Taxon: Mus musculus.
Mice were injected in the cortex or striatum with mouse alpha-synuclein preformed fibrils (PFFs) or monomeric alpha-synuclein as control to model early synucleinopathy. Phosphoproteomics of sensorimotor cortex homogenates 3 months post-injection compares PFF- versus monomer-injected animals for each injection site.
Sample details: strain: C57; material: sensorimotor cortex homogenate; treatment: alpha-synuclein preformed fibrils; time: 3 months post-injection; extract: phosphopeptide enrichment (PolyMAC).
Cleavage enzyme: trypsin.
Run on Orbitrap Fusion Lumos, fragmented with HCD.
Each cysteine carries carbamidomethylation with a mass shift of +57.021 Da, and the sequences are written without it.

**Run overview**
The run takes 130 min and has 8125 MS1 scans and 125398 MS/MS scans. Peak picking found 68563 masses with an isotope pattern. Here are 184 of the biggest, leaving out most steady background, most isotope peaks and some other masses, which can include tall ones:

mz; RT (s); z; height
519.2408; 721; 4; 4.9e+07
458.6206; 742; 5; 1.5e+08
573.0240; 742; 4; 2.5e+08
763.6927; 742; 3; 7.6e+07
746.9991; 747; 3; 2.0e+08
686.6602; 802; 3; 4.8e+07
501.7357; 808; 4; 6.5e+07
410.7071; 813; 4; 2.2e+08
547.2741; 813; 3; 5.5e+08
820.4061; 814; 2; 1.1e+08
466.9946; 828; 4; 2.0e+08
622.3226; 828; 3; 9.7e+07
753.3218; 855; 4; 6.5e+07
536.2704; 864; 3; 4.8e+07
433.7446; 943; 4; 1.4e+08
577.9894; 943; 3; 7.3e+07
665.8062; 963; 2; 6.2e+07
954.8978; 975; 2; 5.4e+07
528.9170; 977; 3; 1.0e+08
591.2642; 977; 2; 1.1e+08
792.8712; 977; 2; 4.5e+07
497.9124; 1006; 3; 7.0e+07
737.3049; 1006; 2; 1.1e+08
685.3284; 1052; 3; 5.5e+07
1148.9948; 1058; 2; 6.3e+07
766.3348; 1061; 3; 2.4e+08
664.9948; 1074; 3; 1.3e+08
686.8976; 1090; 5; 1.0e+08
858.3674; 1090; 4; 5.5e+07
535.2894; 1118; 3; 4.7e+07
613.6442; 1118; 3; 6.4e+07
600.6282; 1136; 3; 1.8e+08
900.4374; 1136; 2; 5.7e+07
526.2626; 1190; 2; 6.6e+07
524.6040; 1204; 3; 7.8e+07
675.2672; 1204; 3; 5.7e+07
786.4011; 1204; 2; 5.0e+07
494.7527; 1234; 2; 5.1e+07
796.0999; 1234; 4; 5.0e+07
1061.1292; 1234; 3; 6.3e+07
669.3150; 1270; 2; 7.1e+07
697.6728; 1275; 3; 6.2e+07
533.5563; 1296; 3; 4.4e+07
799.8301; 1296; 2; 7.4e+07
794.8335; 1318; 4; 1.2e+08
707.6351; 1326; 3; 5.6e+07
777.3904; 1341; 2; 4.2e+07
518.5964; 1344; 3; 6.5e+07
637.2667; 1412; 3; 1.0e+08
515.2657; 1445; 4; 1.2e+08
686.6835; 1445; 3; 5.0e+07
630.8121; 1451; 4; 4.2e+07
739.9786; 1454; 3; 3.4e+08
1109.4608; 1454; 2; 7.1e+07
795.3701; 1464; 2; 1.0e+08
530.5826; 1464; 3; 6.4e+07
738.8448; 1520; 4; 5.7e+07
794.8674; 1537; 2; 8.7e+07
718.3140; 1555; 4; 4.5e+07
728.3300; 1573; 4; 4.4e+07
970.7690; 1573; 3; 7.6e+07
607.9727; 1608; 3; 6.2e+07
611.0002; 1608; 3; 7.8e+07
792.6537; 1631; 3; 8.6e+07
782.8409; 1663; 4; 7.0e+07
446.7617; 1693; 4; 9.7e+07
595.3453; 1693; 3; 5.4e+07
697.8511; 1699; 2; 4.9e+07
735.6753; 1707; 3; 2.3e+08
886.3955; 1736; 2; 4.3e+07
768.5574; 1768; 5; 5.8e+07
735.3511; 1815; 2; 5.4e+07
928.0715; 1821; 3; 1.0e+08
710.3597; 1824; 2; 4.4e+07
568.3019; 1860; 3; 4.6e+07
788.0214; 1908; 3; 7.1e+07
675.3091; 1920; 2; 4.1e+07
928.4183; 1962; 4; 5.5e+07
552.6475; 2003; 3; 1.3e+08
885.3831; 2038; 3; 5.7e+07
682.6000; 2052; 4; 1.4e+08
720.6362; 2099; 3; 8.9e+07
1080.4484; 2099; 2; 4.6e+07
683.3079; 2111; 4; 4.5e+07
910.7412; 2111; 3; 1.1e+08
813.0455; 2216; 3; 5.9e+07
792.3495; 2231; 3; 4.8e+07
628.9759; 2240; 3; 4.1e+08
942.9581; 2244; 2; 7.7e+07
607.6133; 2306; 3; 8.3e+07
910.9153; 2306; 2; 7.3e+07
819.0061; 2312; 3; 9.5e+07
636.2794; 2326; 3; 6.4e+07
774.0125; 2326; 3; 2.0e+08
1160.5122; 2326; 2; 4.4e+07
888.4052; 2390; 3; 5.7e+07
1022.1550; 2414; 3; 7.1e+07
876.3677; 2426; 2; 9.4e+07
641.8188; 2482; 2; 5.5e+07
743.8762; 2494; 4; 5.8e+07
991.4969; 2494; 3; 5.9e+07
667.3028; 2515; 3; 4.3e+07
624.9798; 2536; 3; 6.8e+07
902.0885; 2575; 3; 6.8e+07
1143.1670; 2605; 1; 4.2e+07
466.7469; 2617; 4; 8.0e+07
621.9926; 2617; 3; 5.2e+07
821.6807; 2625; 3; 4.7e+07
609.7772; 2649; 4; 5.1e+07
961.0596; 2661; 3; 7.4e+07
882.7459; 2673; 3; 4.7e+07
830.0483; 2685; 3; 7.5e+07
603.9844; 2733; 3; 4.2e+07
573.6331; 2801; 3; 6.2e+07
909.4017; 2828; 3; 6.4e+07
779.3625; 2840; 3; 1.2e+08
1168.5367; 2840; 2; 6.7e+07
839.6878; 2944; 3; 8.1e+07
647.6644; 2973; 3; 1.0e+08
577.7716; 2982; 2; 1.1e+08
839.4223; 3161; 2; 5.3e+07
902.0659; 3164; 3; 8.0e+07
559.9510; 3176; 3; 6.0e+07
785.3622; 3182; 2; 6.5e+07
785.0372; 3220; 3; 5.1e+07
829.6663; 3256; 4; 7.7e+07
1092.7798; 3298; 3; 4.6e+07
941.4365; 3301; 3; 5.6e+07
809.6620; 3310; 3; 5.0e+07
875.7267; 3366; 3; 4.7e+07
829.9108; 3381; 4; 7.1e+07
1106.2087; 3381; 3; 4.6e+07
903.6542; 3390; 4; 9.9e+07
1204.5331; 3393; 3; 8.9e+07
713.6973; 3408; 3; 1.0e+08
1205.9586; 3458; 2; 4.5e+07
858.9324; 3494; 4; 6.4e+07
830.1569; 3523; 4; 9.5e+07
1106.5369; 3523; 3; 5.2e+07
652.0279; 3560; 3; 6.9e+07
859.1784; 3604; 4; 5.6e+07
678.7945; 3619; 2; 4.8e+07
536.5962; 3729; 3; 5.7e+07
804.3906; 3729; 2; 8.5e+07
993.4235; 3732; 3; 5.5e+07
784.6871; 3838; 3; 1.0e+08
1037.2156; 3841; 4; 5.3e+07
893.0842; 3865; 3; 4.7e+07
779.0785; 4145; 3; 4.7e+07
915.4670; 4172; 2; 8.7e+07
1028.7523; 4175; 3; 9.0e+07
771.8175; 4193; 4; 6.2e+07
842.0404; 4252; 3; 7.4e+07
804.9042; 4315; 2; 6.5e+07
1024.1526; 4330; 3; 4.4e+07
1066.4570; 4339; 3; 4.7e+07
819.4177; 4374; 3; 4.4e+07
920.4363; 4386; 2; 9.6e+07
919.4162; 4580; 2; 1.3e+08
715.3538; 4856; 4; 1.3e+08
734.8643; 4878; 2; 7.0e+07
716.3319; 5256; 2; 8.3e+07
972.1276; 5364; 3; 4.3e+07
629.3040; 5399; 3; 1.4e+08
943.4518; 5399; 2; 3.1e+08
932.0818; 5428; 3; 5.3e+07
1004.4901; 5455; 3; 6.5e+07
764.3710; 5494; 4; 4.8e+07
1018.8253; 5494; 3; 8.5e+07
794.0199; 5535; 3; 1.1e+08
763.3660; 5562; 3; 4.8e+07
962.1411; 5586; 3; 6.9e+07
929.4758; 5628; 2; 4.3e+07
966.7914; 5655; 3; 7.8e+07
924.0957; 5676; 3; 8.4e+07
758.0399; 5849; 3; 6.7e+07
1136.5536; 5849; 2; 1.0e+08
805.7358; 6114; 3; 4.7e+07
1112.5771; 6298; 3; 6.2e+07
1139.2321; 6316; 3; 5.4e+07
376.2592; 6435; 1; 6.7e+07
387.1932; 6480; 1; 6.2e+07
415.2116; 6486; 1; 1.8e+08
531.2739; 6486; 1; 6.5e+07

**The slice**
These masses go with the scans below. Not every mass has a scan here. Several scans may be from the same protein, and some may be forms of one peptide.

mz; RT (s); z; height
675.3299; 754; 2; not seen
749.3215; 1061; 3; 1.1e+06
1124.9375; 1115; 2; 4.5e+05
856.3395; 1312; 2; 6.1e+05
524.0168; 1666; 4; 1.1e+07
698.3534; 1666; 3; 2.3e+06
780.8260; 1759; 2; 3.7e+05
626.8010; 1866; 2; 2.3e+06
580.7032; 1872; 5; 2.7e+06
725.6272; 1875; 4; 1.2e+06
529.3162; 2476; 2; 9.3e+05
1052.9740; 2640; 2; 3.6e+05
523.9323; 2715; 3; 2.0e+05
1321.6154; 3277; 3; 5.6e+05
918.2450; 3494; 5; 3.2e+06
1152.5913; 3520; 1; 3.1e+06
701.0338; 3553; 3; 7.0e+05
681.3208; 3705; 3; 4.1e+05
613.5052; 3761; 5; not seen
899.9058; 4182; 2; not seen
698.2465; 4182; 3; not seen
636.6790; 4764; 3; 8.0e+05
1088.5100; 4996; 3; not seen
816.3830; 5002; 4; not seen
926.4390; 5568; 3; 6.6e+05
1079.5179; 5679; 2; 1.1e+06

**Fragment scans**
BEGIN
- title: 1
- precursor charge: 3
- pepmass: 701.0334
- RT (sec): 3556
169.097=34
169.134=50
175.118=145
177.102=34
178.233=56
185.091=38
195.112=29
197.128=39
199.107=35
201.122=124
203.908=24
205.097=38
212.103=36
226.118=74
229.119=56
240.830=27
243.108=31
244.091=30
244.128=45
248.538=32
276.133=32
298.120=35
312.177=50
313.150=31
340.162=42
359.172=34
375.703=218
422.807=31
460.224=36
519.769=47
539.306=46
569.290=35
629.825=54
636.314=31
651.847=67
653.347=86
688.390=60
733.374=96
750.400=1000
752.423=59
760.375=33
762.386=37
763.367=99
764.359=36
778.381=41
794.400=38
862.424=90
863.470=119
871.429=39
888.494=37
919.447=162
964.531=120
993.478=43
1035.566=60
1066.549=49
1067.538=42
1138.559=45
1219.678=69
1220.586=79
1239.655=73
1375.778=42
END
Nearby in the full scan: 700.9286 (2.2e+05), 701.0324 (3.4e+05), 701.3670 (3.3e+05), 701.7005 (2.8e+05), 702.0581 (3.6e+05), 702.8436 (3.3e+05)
Candidate: DIDKQYVGFATLPNQVHR
Estimated confidence: confident
Source protein: Septin-5 (Septin5, Q9Z2Q6)
Peak labels: y1 = 175.118 | internal-GF-CO = 177.102 | a2 = 201.122 | internal-GF = 205.097 | internal-PN = 212.103 | b2 = 229.119 | internal-NQ = 243.108 | internal-DK = 244.128 | internal-GFA = 276.133 | y2 = 312.177 | internal-PNQ = 340.162 | y6^2+ = 375.703 | b8^2+ = 460.224 | y4 = 539.306 | b10^2+ = 569.290 | y5-NH3 = 636.314 | y5 = 653.347 | y6-NH3 = 733.374 | y6 = 750.400 | b6 = 763.367 | b7 = 862.424 | y7 = 863.470 | b8 = 919.447 | y8 = 964.531 | y9 = 1035.566 | b11-H2O = 1220.586 | y11 = 1239.655

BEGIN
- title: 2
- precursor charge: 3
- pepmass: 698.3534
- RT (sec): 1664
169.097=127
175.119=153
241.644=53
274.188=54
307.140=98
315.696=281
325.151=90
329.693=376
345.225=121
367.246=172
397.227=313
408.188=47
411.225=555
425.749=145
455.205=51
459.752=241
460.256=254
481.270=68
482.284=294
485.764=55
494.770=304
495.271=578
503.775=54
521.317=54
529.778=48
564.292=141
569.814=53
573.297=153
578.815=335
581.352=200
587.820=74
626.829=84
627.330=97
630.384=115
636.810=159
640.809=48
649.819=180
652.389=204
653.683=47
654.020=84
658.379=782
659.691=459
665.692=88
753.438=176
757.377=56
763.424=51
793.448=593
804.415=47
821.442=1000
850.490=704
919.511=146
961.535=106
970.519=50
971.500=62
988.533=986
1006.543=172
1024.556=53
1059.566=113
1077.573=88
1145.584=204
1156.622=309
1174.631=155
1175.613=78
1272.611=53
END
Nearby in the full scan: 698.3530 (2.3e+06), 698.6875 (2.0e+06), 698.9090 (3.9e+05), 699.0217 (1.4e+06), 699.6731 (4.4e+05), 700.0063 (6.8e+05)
Candidate: PIRPGHYPASS(ph)PTAVHAVR
Estimated confidence: probable
Source protein: Kinesin heavy chain isoform 5C (Kif5c, P28738)
Peak labels: internal-PA = 169.097 | y1 = 175.119 | y4^2+ = 241.644 | y2 = 274.188 | b6^2+ = 329.693 | y3 = 345.225 | b3 = 367.246 | b7^2+ = 411.225 | y8^2+ = 425.749 | internal-PGHY = 455.205 | b8^2+ = 459.752 | y9-H3PO4^2+ = 460.256 | y4 = 482.284 | b9^2+ = 495.271 | y10-H3PO4^2+ = 503.775 | b5 = 521.317 | b10-H2O^2+ = 529.778 | b11-H3PO4^2+ = 573.297 | y5 = 581.352 | y12-H3PO4^2+ = 587.820 | a6 = 630.384 | y12^2+ = 636.810 | y6 = 652.389 | b6 = 658.379 | parent-H3PO4^3+ = 665.692 | y7 = 753.438 | a7 = 793.448 | b7-NH3 = 804.415 | b7 = 821.442 | y8 = 850.490 | y9-H3PO4 = 919.511 | y10-H3PO4 = 1006.543 | y11-H3PO4 = 1077.573 | b11-H3PO4 = 1145.584 | y12-H3PO4 = 1174.631 | y12 = 1272.611

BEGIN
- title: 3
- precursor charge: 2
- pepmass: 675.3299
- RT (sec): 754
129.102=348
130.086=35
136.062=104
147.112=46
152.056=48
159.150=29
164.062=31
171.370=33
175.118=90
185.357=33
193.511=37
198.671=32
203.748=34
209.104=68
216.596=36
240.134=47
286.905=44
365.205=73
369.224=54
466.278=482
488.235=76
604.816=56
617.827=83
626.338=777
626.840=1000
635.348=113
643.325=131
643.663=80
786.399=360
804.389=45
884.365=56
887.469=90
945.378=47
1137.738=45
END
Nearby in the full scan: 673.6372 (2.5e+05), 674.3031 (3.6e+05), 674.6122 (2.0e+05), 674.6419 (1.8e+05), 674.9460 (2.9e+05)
Candidate: AHRPSAPS(ph)PPPR
Estimated confidence: probable
Other possibilities: AHRPS(ph)APSPPPR [unlikely]
Source protein: LysM and putative peptidoglycan-binding domain-containing protein 2 (Lysmd2, Q9D7V2)
Peak labels (top candidate): y1 = 175.118 | b2 = 209.104 | b3 = 365.205 | y3 = 369.224 | y4 = 466.278 | parent-H3PO4^2+ = 626.338 | parent-H3PO4^2+ isotope = 626.840 | b8-H3PO4 = 786.399 | b8 = 884.365 | y9-H3PO4 = 887.469

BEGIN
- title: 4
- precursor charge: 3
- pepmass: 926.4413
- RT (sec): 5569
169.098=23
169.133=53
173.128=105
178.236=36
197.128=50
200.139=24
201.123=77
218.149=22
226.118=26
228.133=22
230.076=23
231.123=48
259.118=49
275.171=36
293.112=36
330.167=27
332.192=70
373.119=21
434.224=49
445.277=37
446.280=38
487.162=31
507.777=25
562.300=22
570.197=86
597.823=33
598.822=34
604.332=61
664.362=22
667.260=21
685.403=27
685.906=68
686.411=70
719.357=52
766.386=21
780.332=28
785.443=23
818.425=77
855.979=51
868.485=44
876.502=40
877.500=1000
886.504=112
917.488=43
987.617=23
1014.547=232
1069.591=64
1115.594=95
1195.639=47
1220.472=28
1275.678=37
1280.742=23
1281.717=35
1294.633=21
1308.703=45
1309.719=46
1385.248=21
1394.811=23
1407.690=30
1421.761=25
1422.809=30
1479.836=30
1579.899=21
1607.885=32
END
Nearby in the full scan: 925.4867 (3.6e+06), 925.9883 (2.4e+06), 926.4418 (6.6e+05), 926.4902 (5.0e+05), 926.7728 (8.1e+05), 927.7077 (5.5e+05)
Candidate: SLEPCDNT(ph)PIIDNITPVVDGISAEK
Estimated confidence: probable
Source protein: Kinesin heavy chain isoform 5C (Kif5c, P28738)
Peak labels: a2 = 173.128 | b2 = 201.123 | b3 = 330.167 | internal-PCD = 373.119 | y4 = 434.224 | internal-PCDN = 487.162 | y10^2+ = 507.777 | y6 = 604.332 | y7 = 719.357 | y8 = 818.425 | y9 = 917.488 | y10 = 1014.547 | y11 = 1115.594

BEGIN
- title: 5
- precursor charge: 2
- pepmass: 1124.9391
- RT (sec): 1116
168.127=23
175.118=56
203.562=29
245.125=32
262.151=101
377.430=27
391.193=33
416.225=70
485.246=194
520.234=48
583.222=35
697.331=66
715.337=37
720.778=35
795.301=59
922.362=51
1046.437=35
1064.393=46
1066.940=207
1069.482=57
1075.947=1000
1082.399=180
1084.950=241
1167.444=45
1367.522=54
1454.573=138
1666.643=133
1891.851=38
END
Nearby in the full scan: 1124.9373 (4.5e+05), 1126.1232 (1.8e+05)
Candidate: SATRS(ph)PDSGLDCGSEEEESR
Estimated confidence: confident
Source protein: RIMS-binding protein 2 (Rimbp2, A0A571BDA2)
Peak labels: y1 = 175.118 | y2-NH3 = 245.125 | y2 = 262.151 | y3 = 391.193 | b4 = 416.225 | b5-H3PO4 = 485.246 | y4 = 520.234 | b5 = 583.222 | b7-H3PO4 = 697.331 | b7 = 795.301 | y8 = 922.362 | y9-H2O = 1064.393 | b11-H3PO4 = 1069.482 | parent-H3PO4^2+ = 1075.947 | y9 = 1082.399 | y12 = 1367.522 | y13 = 1454.573 | y15 = 1666.643

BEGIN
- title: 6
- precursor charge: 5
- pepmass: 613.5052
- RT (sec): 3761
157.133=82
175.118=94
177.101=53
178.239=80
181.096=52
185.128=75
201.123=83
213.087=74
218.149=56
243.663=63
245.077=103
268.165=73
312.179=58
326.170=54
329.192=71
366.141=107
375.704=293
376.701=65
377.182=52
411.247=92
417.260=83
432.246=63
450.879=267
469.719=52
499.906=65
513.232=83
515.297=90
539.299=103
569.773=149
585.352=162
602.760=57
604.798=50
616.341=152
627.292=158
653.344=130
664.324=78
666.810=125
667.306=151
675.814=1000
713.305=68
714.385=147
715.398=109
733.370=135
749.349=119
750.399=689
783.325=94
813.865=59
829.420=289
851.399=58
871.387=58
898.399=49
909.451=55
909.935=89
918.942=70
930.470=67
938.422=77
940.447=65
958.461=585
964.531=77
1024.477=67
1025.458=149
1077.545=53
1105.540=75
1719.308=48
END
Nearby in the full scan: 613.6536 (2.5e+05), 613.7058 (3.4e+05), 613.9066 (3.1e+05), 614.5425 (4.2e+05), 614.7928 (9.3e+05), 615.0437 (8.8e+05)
Against scan 1, the neutral mass is about 962.41 Da heavier. The peaks in common include that scan's y1, y2, y4, y5, y6, y6^2+ and y8.
Candidate: LAT(ph)PEDKQDIDKQYVGFATLPNQVHR
Estimated confidence: likely
Other possibilities: LATPEDKQDIDKQY(ph)VGFATLPNQVHR [unlikely]
Source protein: Septin-5 (Septin5, Q9Z2Q6)
Peak labels (top candidate): a2 = 157.133 | y1 = 175.118 | b2 = 185.128 | b3-H3PO4 = 268.165 | y2 = 312.179 | b3 = 366.141 | y6^2+ = 375.704 | internal-GFAT = 377.182 | y3 = 411.247 | y7^2+ = 432.246 | y4 = 539.299 | b11-H3PO4^2+ = 604.798 | y5 = 653.344 | internal-PEDKQD = 713.305 | y6-NH3 = 733.370 | y6 = 750.399 | y8 = 964.531

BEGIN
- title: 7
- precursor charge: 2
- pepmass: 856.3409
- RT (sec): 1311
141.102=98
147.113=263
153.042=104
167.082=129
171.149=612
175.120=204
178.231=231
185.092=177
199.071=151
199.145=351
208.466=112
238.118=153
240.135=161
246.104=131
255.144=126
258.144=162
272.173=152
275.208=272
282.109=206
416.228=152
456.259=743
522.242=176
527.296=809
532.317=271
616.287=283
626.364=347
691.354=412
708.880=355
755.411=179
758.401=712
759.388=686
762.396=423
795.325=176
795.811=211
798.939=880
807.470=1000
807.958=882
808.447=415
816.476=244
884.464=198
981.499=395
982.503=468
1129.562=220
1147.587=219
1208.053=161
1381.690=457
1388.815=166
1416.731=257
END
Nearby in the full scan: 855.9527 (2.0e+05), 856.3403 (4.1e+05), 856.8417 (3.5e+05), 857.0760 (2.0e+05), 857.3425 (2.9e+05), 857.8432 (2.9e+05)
Candidate: no confident match

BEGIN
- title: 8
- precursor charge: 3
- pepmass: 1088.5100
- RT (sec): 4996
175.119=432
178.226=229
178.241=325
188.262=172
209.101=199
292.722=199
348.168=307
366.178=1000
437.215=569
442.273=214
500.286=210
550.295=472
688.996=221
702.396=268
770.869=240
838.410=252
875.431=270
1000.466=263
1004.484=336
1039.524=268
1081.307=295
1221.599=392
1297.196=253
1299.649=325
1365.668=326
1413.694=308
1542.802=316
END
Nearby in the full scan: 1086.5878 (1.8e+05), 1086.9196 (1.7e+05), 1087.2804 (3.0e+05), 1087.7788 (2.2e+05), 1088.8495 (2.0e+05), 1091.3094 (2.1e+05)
Candidate: LDHALSSPSSPCEEIKNLS(ph)LEAIQLCDR via the M+1 peak
Estimated confidence: likely
Other possibilities: LDHALSSPSS(ph)PCEEIKNLSLEAIQLCDR via the M+1 peak [unlikely]; LDHALSS(ph)PSSPCEEIKNLSLEAIQLCDR via the M+1 peak [unlikely]
Source protein: Phytanoyl-CoA hydroxylase-interacting protein-like (Phyhipl, Q8BGT8)
Peak labels (top candidate): y1 = 175.119 | internal-HA = 209.101 | b3-H2O = 348.168 | b3 = 366.178 | b4 = 437.215 | b5 = 550.295 | y7 = 875.431 | y8 = 1004.484 | y12-H3PO4 = 1413.694

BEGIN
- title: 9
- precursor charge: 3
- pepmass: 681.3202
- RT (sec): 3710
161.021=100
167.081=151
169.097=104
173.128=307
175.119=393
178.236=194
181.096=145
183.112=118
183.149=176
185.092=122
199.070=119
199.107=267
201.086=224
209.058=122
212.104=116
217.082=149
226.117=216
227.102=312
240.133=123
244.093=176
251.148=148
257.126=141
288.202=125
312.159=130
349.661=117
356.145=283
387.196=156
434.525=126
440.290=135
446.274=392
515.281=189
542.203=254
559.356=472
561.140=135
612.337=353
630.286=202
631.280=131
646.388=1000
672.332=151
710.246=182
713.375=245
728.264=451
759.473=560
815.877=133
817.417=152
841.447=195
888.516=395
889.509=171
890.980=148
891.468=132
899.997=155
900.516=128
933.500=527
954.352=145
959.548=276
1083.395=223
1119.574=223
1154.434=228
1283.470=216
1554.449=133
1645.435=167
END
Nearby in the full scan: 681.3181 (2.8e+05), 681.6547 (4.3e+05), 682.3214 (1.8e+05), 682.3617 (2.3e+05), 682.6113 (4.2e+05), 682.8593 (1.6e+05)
Candidate: SRS(ph)TSEPEEAELSLSLAR
Estimated confidence: possible
Other possibilities: SRST(ph)SEPEEAELSLSLAR [unlikely]; S(ph)RSTSEPEEAELSLSLAR [unlikely]; SRSTS(ph)EPEEAELSLSLAR [unlikely]
Source protein: LysM and putative peptidoglycan-binding domain-containing protein 2 (Lysmd2, Q9D7V2)
Peak labels (top candidate): y1 = 175.119 | internal-SE-H2O = 199.070 | internal-EP-CO = 199.107 | internal-EA = 201.086 | internal-SE = 217.082 | internal-EP = 227.102 | internal-EPE = 356.145 | y4 = 446.274 | b9^2+ = 542.203 | y5 = 559.356 | b6-H3PO4 = 630.286 | y6 = 646.388 | b6-H2O = 710.246 | b6 = 728.264 | y7 = 759.473 | y8 = 888.516 | b8 = 954.352 | y9 = 959.548 | b9 = 1083.395 | b10 = 1154.434 | b11 = 1283.470

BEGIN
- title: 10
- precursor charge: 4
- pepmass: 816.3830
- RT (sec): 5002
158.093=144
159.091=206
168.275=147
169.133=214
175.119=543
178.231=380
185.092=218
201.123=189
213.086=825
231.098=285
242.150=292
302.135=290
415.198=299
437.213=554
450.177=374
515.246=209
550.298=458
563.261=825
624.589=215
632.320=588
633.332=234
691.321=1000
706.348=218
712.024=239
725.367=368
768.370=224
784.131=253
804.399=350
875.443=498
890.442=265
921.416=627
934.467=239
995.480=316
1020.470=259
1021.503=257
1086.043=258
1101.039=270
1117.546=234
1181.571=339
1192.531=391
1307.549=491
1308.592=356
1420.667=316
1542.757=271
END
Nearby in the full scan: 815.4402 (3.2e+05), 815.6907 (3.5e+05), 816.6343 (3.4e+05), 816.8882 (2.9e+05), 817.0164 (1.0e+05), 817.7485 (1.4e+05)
Candidate: LDHALSSPSSPCEEIKNLS(ph)LEAIQLCDR
Estimated confidence: possible
Other possibilities: LDHALSS(ph)PSSPCEEIKNLSLEAIQLCDR [unlikely]; LDHALS(ph)SPSSPCEEIKNLSLEAIQLCDR [unlikely]
Source protein: Phytanoyl-CoA hydroxylase-interacting protein-like (Phyhipl, Q8BGT8)
Peak labels (top candidate): y1-NH3 = 158.093 | y1 = 175.119 | a2 = 201.123 | b4 = 437.213 | y3 = 450.177 | b5 = 550.298 | y4 = 563.261 | y5 = 691.321 | b7-H2O = 706.348 | y6 = 804.399 | y7 = 875.443 | b9-H2O = 890.442 | b10 = 995.480

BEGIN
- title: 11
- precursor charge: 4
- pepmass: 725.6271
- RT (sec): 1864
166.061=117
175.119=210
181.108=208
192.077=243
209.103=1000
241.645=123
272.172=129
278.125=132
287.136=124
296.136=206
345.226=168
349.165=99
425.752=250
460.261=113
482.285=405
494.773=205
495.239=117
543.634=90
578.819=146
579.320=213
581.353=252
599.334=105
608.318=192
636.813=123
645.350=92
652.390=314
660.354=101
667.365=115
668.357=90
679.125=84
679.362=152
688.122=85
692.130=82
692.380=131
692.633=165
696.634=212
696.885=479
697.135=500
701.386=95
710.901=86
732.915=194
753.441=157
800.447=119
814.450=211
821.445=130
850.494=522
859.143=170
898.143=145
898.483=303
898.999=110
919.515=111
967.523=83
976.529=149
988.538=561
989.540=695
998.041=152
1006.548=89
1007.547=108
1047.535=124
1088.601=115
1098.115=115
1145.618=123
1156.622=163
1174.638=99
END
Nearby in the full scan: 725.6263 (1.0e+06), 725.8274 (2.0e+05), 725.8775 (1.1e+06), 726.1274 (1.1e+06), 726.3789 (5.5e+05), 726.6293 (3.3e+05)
Against scan 2, this peptide measures about 806.44 Da heavier. The peaks in common include scan 2's y4, y4^2+, y5, y6, y7, y8, y8^2+ and y12^2+. Shifted by that mass, divided by the ion's charge: scan 2's b6^2+ to 732.915 (b14^2+ here), b7^2+ to 814.450 (b15^2+ here), b9^2+ to 898.483 (b17^2+ here).
Candidate: AHSAQIAKPIRPGHYPASS(ph)PTAVHAVR
Estimated confidence: confident
Source protein: Kinesin heavy chain isoform 5C (Kif5c, P28738)
Peak labels: y1 = 175.119 | a2 = 181.108 | b2 = 209.103 | y4^2+ = 241.645 | b3-H2O = 278.125 | internal-SAQ = 287.136 | b3 = 296.136 | y3 = 345.226 | b4-H2O = 349.165 | y8^2+ = 425.752 | y9-H3PO4^2+ = 460.261 | y4 = 482.285 | b5 = 495.239 | y5 = 581.353 | b17^3+ = 599.334 | b6 = 608.318 | y12^2+ = 636.813 | y6 = 652.390 | b7 = 679.362 | b14^2+ = 732.915 | y7 = 753.441 | b15^2+ = 814.450 | y8 = 850.494 | b17^2+ = 898.483 | y9-H3PO4 = 919.515 | b19-H3PO4^2+ = 976.529 | y19-H3PO4^2+ = 998.041 | y10-H3PO4 = 1006.548 | y10-H3PO4 isotope = 1007.547 | y12-H3PO4 = 1174.638

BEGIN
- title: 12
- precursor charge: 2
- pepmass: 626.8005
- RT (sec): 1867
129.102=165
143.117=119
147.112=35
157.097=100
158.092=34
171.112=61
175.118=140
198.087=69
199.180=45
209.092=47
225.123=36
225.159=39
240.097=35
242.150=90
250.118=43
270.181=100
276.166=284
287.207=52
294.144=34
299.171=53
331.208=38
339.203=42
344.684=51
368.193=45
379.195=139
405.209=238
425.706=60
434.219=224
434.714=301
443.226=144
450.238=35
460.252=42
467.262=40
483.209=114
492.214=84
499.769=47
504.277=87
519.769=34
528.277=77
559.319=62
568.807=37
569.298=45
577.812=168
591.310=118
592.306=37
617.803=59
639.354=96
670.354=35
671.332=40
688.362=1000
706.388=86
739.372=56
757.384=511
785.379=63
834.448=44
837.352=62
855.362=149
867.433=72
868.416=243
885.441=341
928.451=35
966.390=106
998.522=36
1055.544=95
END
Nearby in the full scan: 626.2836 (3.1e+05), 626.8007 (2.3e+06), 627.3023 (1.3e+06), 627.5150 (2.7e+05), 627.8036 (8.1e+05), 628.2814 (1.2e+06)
Candidate: VGLQS(ph)PSVETR
Estimated confidence: confident
Source protein: Cullin-9 (Cul9, Q80TT8)
Peak labels: a2 = 129.102 | internal-GL-CO = 143.117 | b2 = 157.097 | y1-NH3 = 158.092 | internal-GL = 171.112 | y1 = 175.118 | internal-LQ = 242.150 | b3 = 270.181 | y2 = 276.166 | internal-GLQ = 299.171 | y6^2+ = 344.684 | y7-H3PO4^2+ = 379.195 | y3 = 405.209 | y8-H3PO4^2+ = 443.226 | b5-H3PO4 = 467.262 | y8-H2O^2+ = 483.209 | y8^2+ = 492.214 | y9-H3PO4^2+ = 499.769 | y4 = 504.277 | y10-H3PO4^2+ = 528.277 | parent-H3PO4^2+ = 577.812 | y5 = 591.310 | y6-H2O = 670.354 | y6-NH3 = 671.332 | y6 = 688.362 | y7-H3PO4 = 757.384 | y7-H2O = 837.352 | y7 = 855.362 | y8-H3PO4 = 885.441 | y8-NH3 = 966.390 | y9-H3PO4 = 998.522 | y10-H3PO4 = 1055.544

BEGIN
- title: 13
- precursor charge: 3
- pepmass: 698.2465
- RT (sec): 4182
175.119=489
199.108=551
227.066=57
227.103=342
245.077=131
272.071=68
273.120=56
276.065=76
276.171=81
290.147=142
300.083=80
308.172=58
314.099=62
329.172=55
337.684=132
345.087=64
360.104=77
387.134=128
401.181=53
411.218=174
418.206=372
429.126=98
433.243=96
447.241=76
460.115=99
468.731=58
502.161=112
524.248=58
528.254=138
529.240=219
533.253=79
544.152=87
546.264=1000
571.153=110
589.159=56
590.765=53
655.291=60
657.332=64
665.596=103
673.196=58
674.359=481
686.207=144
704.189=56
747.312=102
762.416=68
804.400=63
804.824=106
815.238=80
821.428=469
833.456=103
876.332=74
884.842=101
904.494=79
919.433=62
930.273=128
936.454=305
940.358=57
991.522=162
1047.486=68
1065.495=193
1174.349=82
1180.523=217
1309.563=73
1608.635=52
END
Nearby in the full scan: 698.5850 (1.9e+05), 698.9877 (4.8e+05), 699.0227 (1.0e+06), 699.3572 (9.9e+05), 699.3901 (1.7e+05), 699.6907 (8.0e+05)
Candidate: PECDS(ph)DEDEDFKQQDR
Estimated confidence: probable
Source protein: Septin-5 (Septin5, Q9Z2Q6)
Peak labels: y1 = 175.119 | a2 = 199.108 | internal-DE-H2O = 227.066 | b2 = 227.103 | internal-DE = 245.077 | y2-NH3 = 273.120 | internal-CD = 276.065 | internal-FK = 276.171 | y2 = 290.147 | y5-NH3^2+ = 329.172 | y5^2+ = 337.684 | internal-DED = 360.104 | b3 = 387.134 | y3-NH3 = 401.181 | y6^2+ = 411.218 | y3 = 418.206 | y7^2+ = 468.731 | b4 = 502.161 | y8-H2O^2+ = 524.248 | y4-H2O = 528.254 | y4-NH3 = 529.240 | y8^2+ = 533.253 | y4 = 546.264 | y9^2+ = 590.765 | y10^2+ = 655.291 | y5-NH3 = 657.332 | parent-H3PO4^3+ = 665.596 | y5 = 674.359 | b6-H3PO4 = 686.207 | y12-H3PO4^2+ = 747.312 | y6-NH3 = 804.400 | y13-H3PO4^2+ = 804.824 | y6 = 821.428 | y14-H3PO4^2+ = 884.842 | y7-NH3 = 919.433 | b8-H3PO4 = 930.273 | y7 = 936.454 | y8-H2O = 1047.486 | y8 = 1065.495 | b10-H3PO4 = 1174.349 | y9 = 1180.523 | y10 = 1309.563 | y13-H3PO4 = 1608.635

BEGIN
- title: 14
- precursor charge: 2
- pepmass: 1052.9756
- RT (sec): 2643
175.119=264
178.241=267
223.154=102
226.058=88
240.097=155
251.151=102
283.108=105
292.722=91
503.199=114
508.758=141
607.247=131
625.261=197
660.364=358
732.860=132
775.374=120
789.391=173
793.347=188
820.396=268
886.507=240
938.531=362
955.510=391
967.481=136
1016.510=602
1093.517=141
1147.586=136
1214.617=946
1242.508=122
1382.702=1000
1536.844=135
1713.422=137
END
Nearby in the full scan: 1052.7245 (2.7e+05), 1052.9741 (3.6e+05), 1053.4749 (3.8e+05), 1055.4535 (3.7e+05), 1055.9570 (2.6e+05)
Candidate: GQDGS(ph)PTPAPTPVCPSTSLR
Estimated confidence: possible
Other possibilities: GQDGSPT(ph)PAPTPVCPSTSLR [unlikely]
Source protein: Cullin-9 (Cul9, Q80TT8)
Peak labels (top candidate): y1 = 175.119 | b7-H3PO4 = 625.261 | y6 = 660.364 | b9-H3PO4 = 793.347 | y7 = 820.396 | y9 = 1016.510 | y11 = 1214.617 | y13 = 1382.702

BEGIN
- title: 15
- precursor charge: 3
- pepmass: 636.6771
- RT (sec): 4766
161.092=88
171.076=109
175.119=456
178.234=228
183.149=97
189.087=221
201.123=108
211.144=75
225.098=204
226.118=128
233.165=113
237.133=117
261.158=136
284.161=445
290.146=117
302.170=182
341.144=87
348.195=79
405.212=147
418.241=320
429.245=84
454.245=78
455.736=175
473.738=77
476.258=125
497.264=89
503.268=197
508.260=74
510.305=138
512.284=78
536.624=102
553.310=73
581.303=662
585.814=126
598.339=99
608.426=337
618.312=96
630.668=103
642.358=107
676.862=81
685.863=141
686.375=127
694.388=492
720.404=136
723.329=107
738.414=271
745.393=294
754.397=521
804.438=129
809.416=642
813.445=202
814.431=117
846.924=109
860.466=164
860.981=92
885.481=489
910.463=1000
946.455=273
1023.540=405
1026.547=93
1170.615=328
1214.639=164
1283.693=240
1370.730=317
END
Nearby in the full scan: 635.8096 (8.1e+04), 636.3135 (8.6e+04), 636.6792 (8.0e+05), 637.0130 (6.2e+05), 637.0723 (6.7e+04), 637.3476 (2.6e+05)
Candidate: STLVHSLFLTDLYKDR
Estimated confidence: confident
Source protein: Septin-5 (Septin5, Q9Z2Q6)
Peak labels: a2 = 161.092 | b2-H2O = 171.076 | y1 = 175.119 | b2 = 189.087 | internal-SL = 201.123 | internal-HS = 225.098 | internal-LF-CO = 233.165 | internal-VH = 237.133 | internal-LF = 261.158 | b3-H2O = 284.161 | y2 = 290.146 | b3 = 302.170 | y6^2+ = 405.212 | y3 = 418.241 | y7^2+ = 455.736 | y8-H2O^2+ = 503.268 | y4 = 581.303 | y9^2+ = 585.814 | parent-H2O^3+ = 630.668 | y10^2+ = 642.358 | y11-H2O^2+ = 676.862 | y11^2+ = 685.863 | y5 = 694.388 | b7-H2O = 720.404 | b7 = 738.414 | y12-H2O^2+ = 745.393 | y12^2+ = 754.397 | y6 = 809.416 | y14^2+ = 860.466 | b8 = 885.481 | y7 = 910.463 | y8 = 1023.540 | y9 = 1170.615 | b11 = 1214.639 | y10 = 1283.693 | y11 = 1370.730

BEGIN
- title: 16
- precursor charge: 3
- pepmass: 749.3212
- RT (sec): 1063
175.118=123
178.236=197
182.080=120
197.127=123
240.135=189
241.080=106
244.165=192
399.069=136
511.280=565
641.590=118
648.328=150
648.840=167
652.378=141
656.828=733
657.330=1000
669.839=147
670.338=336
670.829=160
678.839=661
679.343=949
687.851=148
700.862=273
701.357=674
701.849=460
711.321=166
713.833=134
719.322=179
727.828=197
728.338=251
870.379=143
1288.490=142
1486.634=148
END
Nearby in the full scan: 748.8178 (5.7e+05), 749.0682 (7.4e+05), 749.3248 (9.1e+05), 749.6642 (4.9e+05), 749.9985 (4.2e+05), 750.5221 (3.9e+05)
Candidate: RFQDY(ph)NERCTFHHQAR via the M+1 peak
Estimated confidence: likely
Other possibilities: RFQDYNERCT(ph)FHHQAR via the M+1 peak [unlikely]
Source protein: Cullin-9 (Cul9, Q80TT8), if the peptide is right
Peak labels (top candidate): y1 = 175.118 | y4 = 511.280 | y5 = 648.328 | y11-H2O^2+ = 719.322 | y11^2+ = 728.338

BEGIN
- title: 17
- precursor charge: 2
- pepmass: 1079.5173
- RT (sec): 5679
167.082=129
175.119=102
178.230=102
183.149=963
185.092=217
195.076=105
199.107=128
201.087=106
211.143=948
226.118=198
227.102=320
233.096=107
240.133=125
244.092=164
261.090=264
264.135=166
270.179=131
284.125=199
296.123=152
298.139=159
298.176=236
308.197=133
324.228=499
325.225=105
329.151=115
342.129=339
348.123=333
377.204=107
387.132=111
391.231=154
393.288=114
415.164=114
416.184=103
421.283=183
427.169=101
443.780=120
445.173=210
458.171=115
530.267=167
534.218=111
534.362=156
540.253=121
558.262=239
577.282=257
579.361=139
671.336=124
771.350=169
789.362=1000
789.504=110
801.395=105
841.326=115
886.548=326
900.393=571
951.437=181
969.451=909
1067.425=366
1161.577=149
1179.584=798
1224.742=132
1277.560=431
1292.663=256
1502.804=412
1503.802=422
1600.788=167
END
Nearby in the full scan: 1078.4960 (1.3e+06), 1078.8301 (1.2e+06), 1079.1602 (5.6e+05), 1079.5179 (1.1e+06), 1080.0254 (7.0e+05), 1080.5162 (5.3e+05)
Candidate: MESPIPILPLPT(ph)PDAETEK
Estimated confidence: probable
Source protein: Septin-5 (Septin5, Q9Z2Q6)
Peak labels: a2 = 233.096 | b2 = 261.090 | internal-PDA = 284.125 | internal-SPI = 298.176 | internal-PIP = 308.197 | internal-IPI = 324.228 | b3 = 348.123 | y3 = 377.204 | internal-PIPI = 421.283 | b4-H2O = 427.169 | b4 = 445.173 | a5 = 530.267 | y9^2+ = 534.218 | internal-PIPIL = 534.362 | b5-H2O = 540.253 | b5 = 558.262 | y5 = 577.282 | y7-H2O = 771.350 | y7 = 789.362 | y9-H3PO4 = 969.451 | y9 = 1067.425 | y11-H3PO4 = 1179.584 | y11 = 1277.560 | y12-H3PO4 = 1292.663 | y14-H3PO4 = 1502.804 | y14-H3PO4 isotope = 1503.802 | y14 = 1600.788

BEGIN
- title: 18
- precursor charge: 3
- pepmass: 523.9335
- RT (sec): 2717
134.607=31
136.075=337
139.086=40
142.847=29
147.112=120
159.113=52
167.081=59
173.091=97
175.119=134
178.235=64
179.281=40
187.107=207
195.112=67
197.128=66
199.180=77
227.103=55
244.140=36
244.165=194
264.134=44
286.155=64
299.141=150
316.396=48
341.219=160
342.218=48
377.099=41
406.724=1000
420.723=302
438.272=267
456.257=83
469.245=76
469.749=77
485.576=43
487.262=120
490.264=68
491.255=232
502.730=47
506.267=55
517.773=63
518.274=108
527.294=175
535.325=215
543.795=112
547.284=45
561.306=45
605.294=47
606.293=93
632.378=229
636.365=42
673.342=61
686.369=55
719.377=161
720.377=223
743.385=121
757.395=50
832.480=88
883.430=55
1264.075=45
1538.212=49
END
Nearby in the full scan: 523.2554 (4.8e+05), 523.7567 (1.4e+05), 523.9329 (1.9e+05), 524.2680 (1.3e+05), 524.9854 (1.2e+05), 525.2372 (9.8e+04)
Candidate: GRLEAFS(ph)PPPPPPK
Estimated confidence: confident
Source protein: Inactive tyrosine-protein kinase PRAG1 (Prag1, Q571I4)
Peak labels: y1 = 147.112 | y2 = 244.165 | y3 = 341.219 | b8-H3PO4^2+ = 420.723 | y4 = 438.272 | b4 = 456.257 | b9-H3PO4^2+ = 469.245 | b9-H3PO4^2+ isotope = 469.749 | b10-H3PO4^2+ = 517.773 | b5 = 527.294 | y5 = 535.325 | y6 = 632.378 | b7-H3PO4 = 743.385

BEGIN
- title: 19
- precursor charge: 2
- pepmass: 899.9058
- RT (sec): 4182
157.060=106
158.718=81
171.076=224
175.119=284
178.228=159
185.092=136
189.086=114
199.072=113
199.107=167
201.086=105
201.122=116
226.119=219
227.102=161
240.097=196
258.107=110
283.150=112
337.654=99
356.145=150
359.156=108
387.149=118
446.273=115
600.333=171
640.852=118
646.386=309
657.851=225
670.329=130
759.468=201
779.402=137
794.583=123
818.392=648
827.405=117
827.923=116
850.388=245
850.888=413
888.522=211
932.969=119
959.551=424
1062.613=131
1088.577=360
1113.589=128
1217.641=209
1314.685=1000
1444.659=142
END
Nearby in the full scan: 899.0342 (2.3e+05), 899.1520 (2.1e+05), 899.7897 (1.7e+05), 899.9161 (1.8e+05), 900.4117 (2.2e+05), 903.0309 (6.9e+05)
Candidate: STS(ph)EPEEAELSLSLAR
Estimated confidence: likely
Other possibilities: S(ph)TSEPEEAELSLSLAR [unlikely]; ST(ph)SEPEEAELSLSLAR [unlikely]
Source protein: LysM and putative peptidoglycan-binding domain-containing protein 2 (Lysmd2, Q9D7V2)
Peak labels (top candidate): b2-H2O = 171.076 | y1 = 175.119 | b2 = 189.086 | internal-EP-CO = 199.107 | internal-EA = 201.086 | internal-LS = 201.122 | internal-EP = 227.102 | b3-H3PO4 = 258.107 | internal-EPE = 356.145 | b4-H3PO4 = 387.149 | y4 = 446.273 | y6 = 646.386 | y12^2+ = 657.851 | y7 = 759.468 | y8 = 888.522 | y9 = 959.551 | y10 = 1088.577 | y11 = 1217.641 | y12 = 1314.685

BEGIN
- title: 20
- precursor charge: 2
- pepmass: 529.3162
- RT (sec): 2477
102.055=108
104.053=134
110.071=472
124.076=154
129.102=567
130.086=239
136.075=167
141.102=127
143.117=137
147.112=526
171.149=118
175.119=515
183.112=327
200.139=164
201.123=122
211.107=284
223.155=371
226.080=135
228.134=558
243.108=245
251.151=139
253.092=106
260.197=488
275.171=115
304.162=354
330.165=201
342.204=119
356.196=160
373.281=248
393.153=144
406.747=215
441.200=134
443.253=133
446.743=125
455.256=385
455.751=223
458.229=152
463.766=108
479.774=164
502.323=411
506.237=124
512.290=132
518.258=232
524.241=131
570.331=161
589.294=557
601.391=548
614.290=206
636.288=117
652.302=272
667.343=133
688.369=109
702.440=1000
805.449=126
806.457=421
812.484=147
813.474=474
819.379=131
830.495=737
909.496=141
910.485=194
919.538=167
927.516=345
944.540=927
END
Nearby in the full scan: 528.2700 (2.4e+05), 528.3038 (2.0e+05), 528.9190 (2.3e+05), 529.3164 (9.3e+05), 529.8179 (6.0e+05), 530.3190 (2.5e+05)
Candidate: INQTVEILK
Estimated confidence: confident
Source protein: Septin-5 (Septin5, Q9Z2Q6)
Peak labels: E immonium = 102.055 | y1-H2O = 129.102 | y1-NH3 = 130.086 | y1 = 147.112 | internal-TV-H2O = 183.112 | a2 = 200.139 | internal-TV = 201.123 | b2-NH3 = 211.107 | b2 = 228.134 | internal-NQ = 243.108 | y2 = 260.197 | internal-TVE = 330.165 | internal-VEI = 342.204 | b3 = 356.196 | y3 = 373.281 | y7-H2O^2+ = 406.747 | y8-H2O^2+ = 463.766 | y4 = 502.323 | y5 = 601.391 | b6-H2O = 667.343 | y6 = 702.440 | y7-H2O = 812.484 | y7-NH3 = 813.474 | y7 = 830.495 | y8-NH3 = 927.516 | y8 = 944.540

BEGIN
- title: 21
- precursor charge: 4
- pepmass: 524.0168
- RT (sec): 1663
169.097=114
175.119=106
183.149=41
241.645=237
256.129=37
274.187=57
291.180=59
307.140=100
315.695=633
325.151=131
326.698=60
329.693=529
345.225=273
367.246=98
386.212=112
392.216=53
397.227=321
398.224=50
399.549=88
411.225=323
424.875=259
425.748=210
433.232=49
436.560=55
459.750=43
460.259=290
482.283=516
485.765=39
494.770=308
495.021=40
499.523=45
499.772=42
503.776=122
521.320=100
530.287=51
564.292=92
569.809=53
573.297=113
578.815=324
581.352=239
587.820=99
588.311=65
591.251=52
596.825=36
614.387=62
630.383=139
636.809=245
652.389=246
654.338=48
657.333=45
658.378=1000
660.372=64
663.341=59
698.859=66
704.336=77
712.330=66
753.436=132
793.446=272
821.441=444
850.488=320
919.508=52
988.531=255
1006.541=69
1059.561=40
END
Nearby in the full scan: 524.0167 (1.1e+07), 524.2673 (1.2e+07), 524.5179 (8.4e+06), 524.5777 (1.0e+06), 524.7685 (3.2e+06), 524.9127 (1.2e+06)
Same neutral mass as scan 2, in a different charge state and at about the same time. Recurring here: that scan's y4, y4^2+, y5, y6, y7, y8, y8^2+ and y12^2+.
Candidate: PIRPGHYPASS(ph)PTAVHAVR
Estimated confidence: confident
Source protein: Kinesin heavy chain isoform 5C (Kif5c, P28738)
Peak labels: internal-PA = 169.097 | y1 = 175.119 | a2 = 183.149 | y4^2+ = 241.645 | internal-PAS = 256.129 | y2 = 274.187 | y5^2+ = 291.180 | y6^2+ = 326.698 | b6^2+ = 329.693 | y3 = 345.225 | b3 = 367.246 | b7^2+ = 411.225 | y12^3+ = 424.875 | y8^2+ = 425.748 | b8^2+ = 459.750 | y9-H3PO4^2+ = 460.259 | y4 = 482.283 | parent-H3PO4^4+ = 499.523 | parent-H3PO4^4+ isotope = 499.772 | y10-H3PO4^2+ = 503.776 | b5 = 521.320 | b11-H3PO4^2+ = 573.297 | y5 = 581.352 | y12-H3PO4^2+ = 587.820 | a6 = 630.383 | y12^2+ = 636.809 | y6 = 652.389 | b6 = 658.378 | b13-H2O^2+ = 712.330 | y7 = 753.436 | a7 = 793.446 | b7 = 821.441 | y8 = 850.488 | y9-H3PO4 = 919.508 | y10-H3PO4 = 1006.541

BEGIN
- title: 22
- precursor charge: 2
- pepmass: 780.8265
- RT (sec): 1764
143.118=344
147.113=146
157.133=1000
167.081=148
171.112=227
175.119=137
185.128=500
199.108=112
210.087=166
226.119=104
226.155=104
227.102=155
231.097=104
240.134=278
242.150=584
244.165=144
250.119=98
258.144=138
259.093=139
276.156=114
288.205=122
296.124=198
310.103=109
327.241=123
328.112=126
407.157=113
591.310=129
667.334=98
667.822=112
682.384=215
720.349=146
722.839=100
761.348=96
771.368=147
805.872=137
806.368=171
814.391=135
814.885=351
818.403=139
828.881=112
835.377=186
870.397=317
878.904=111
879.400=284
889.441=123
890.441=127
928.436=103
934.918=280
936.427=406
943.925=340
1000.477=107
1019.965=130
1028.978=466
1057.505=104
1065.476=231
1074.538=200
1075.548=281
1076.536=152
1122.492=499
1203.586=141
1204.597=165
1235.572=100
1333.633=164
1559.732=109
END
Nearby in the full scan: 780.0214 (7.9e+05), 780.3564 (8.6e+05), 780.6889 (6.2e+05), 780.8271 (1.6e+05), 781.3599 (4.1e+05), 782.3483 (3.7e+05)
Candidate: AS(ph)SLGETDESSELR
Estimated confidence: possible
Other possibilities: ASS(ph)LGETDESSELR [unlikely]
Source protein: Serine/threonine-protein kinase N2 (Pkn2, Q8BWW9)
Peak labels (top candidate): y1 = 175.119 | y2 = 288.205 | y5 = 591.310 | y6 = 720.349 | y7 = 835.377 | y8 = 936.427 | y9 = 1065.476 | y10 = 1122.492 | y11 = 1235.572

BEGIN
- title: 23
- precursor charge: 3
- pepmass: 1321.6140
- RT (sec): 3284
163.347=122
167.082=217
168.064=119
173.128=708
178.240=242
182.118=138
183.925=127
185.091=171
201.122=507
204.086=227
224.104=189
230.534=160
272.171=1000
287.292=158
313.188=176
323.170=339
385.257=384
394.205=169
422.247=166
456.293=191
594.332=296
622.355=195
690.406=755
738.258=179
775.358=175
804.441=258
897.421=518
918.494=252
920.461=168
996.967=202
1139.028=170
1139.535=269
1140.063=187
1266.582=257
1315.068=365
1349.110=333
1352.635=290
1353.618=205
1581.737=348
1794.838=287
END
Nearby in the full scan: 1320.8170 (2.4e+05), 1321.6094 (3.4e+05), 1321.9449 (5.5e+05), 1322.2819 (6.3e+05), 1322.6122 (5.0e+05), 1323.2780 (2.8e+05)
Candidate: TVVGPSVAPGNTAPS(ph)PSSPTSPTPDGTASSEMNNPHAIPR
Estimated confidence: possible
Other possibilities: TVVGPSVAPGNTAPSPSS(ph)PTSPTPDGTASSEMNNPHAIPR [unlikely]; TVVGPSVAPGNT(ph)APSPSSPTSPTPDGTASSEMNNPHAIPR [unlikely]; TVVGPSVAPGNTAPSPS(ph)SPTSPTPDGTASSEMNNPHAIPR [unlikely]
Source protein: Protein numb homolog (Numb, Q9QZS3), if the peptide is right
Peak labels (top candidate): internal-PS-H2O = 167.082 | a2 = 173.128 | internal-PS = 185.091 | b2 = 201.122 | y2 = 272.171 | y3 = 385.257 | y4 = 456.293 | b7-H2O = 622.355 | y6 = 690.406 | y7 = 804.441 | y17^2+ = 897.421 | y8 = 918.494 | y22^2+ = 1139.028 | y22^2+ isotope = 1139.535 | y12 = 1352.635 | y15 = 1581.737

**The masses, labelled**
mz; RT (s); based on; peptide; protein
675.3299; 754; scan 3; AHRPSAPS(ph)PPPR (site uncertain); Lysmd2
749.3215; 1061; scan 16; RFQDY(ph)NERCTFHHQAR via the M+1 peak (uncertain); Cul9, if the peptide is right
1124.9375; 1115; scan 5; SATRS(ph)PDSGLDCGSEEEESR; Rimbp2
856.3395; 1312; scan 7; unknown; -
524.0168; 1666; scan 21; PIRPGHYPASS(ph)PTAVHAVR; Kif5c
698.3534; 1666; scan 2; PIRPGHYPASS(ph)PTAVHAVR; Kif5c
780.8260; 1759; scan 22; AS(ph)SLGETDESSELR (site uncertain); Pkn2
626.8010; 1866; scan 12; VGLQS(ph)PSVETR; Cul9
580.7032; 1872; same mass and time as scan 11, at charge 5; AHSAQIAKPIRPGHYPASS(ph)PTAVHAVR; Kif5c
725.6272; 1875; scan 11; AHSAQIAKPIRPGHYPASS(ph)PTAVHAVR; Kif5c
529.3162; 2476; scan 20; INQTVEILK; Septin5
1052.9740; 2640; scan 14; GQDGS(ph)PTPAPTPVCPSTSLR (site uncertain); Cul9
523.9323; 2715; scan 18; GRLEAFS(ph)PPPPPPK; Prag1
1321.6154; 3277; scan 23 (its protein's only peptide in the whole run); TVVGPSVAPGNTAPS(ph)PSSPTSPTPDGTASSEMNNPHAIPR (only a guess); Numb, if the peptide is right (rests on one peptide)
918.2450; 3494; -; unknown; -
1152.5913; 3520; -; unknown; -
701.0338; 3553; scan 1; DIDKQYVGFATLPNQVHR; Septin5
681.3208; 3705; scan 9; SRS(ph)TSEPEEAELSLSLAR (site uncertain); Lysmd2
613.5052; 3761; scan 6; LAT(ph)PEDKQDIDKQYVGFATLPNQVHR (site uncertain); Septin5
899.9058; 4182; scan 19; STS(ph)EPEEAELSLSLAR (site uncertain); Lysmd2
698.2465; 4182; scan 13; PECDS(ph)DEDEDFKQQDR; Septin5
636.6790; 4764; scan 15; STLVHSLFLTDLYKDR; Septin5
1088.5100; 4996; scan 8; LDHALSSPSSPCEEIKNLS(ph)LEAIQLCDR via the M+1 peak (site uncertain); Phyhipl
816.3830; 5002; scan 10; LDHALSSPSSPCEEIKNLS(ph)LEAIQLCDR (site uncertain); Phyhipl
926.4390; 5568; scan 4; SLEPCDNT(ph)PIIDNITPVVDGISAEK; Kif5c
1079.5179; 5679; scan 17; MESPIPILPLPT(ph)PDAETEK; Septin5

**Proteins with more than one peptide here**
- Scans 1, 6, 13, 15, 17 and 20: 6 peptides of Septin-5 (Septin5, Q9Z2Q6). These scans cover residues 11-36, 58-73, 82-90, 221-236 and 325-343 of its 369 residues.
- Scans 2, 4, 11 and 21: 3 peptides of Kinesin heavy chain isoform 5C (Kif5c, P28738). These scans cover residues 389-413 and 916-942 of its 956 residues.
- Scans 3, 9 and 19: 3 peptides of LysM and putative peptidoglycan-binding domain-containing protein 2 (Lysmd2, Q9D7V2). These scans cover residues 17-46 of its 215 residues.
- Scans 12 and 14: 2 peptides of Cullin-9 (Cul9, Q80TT8). These scans cover residues 1455-1474 and 2436-2446 of its 2530 residues. Scan 16 may belong here too.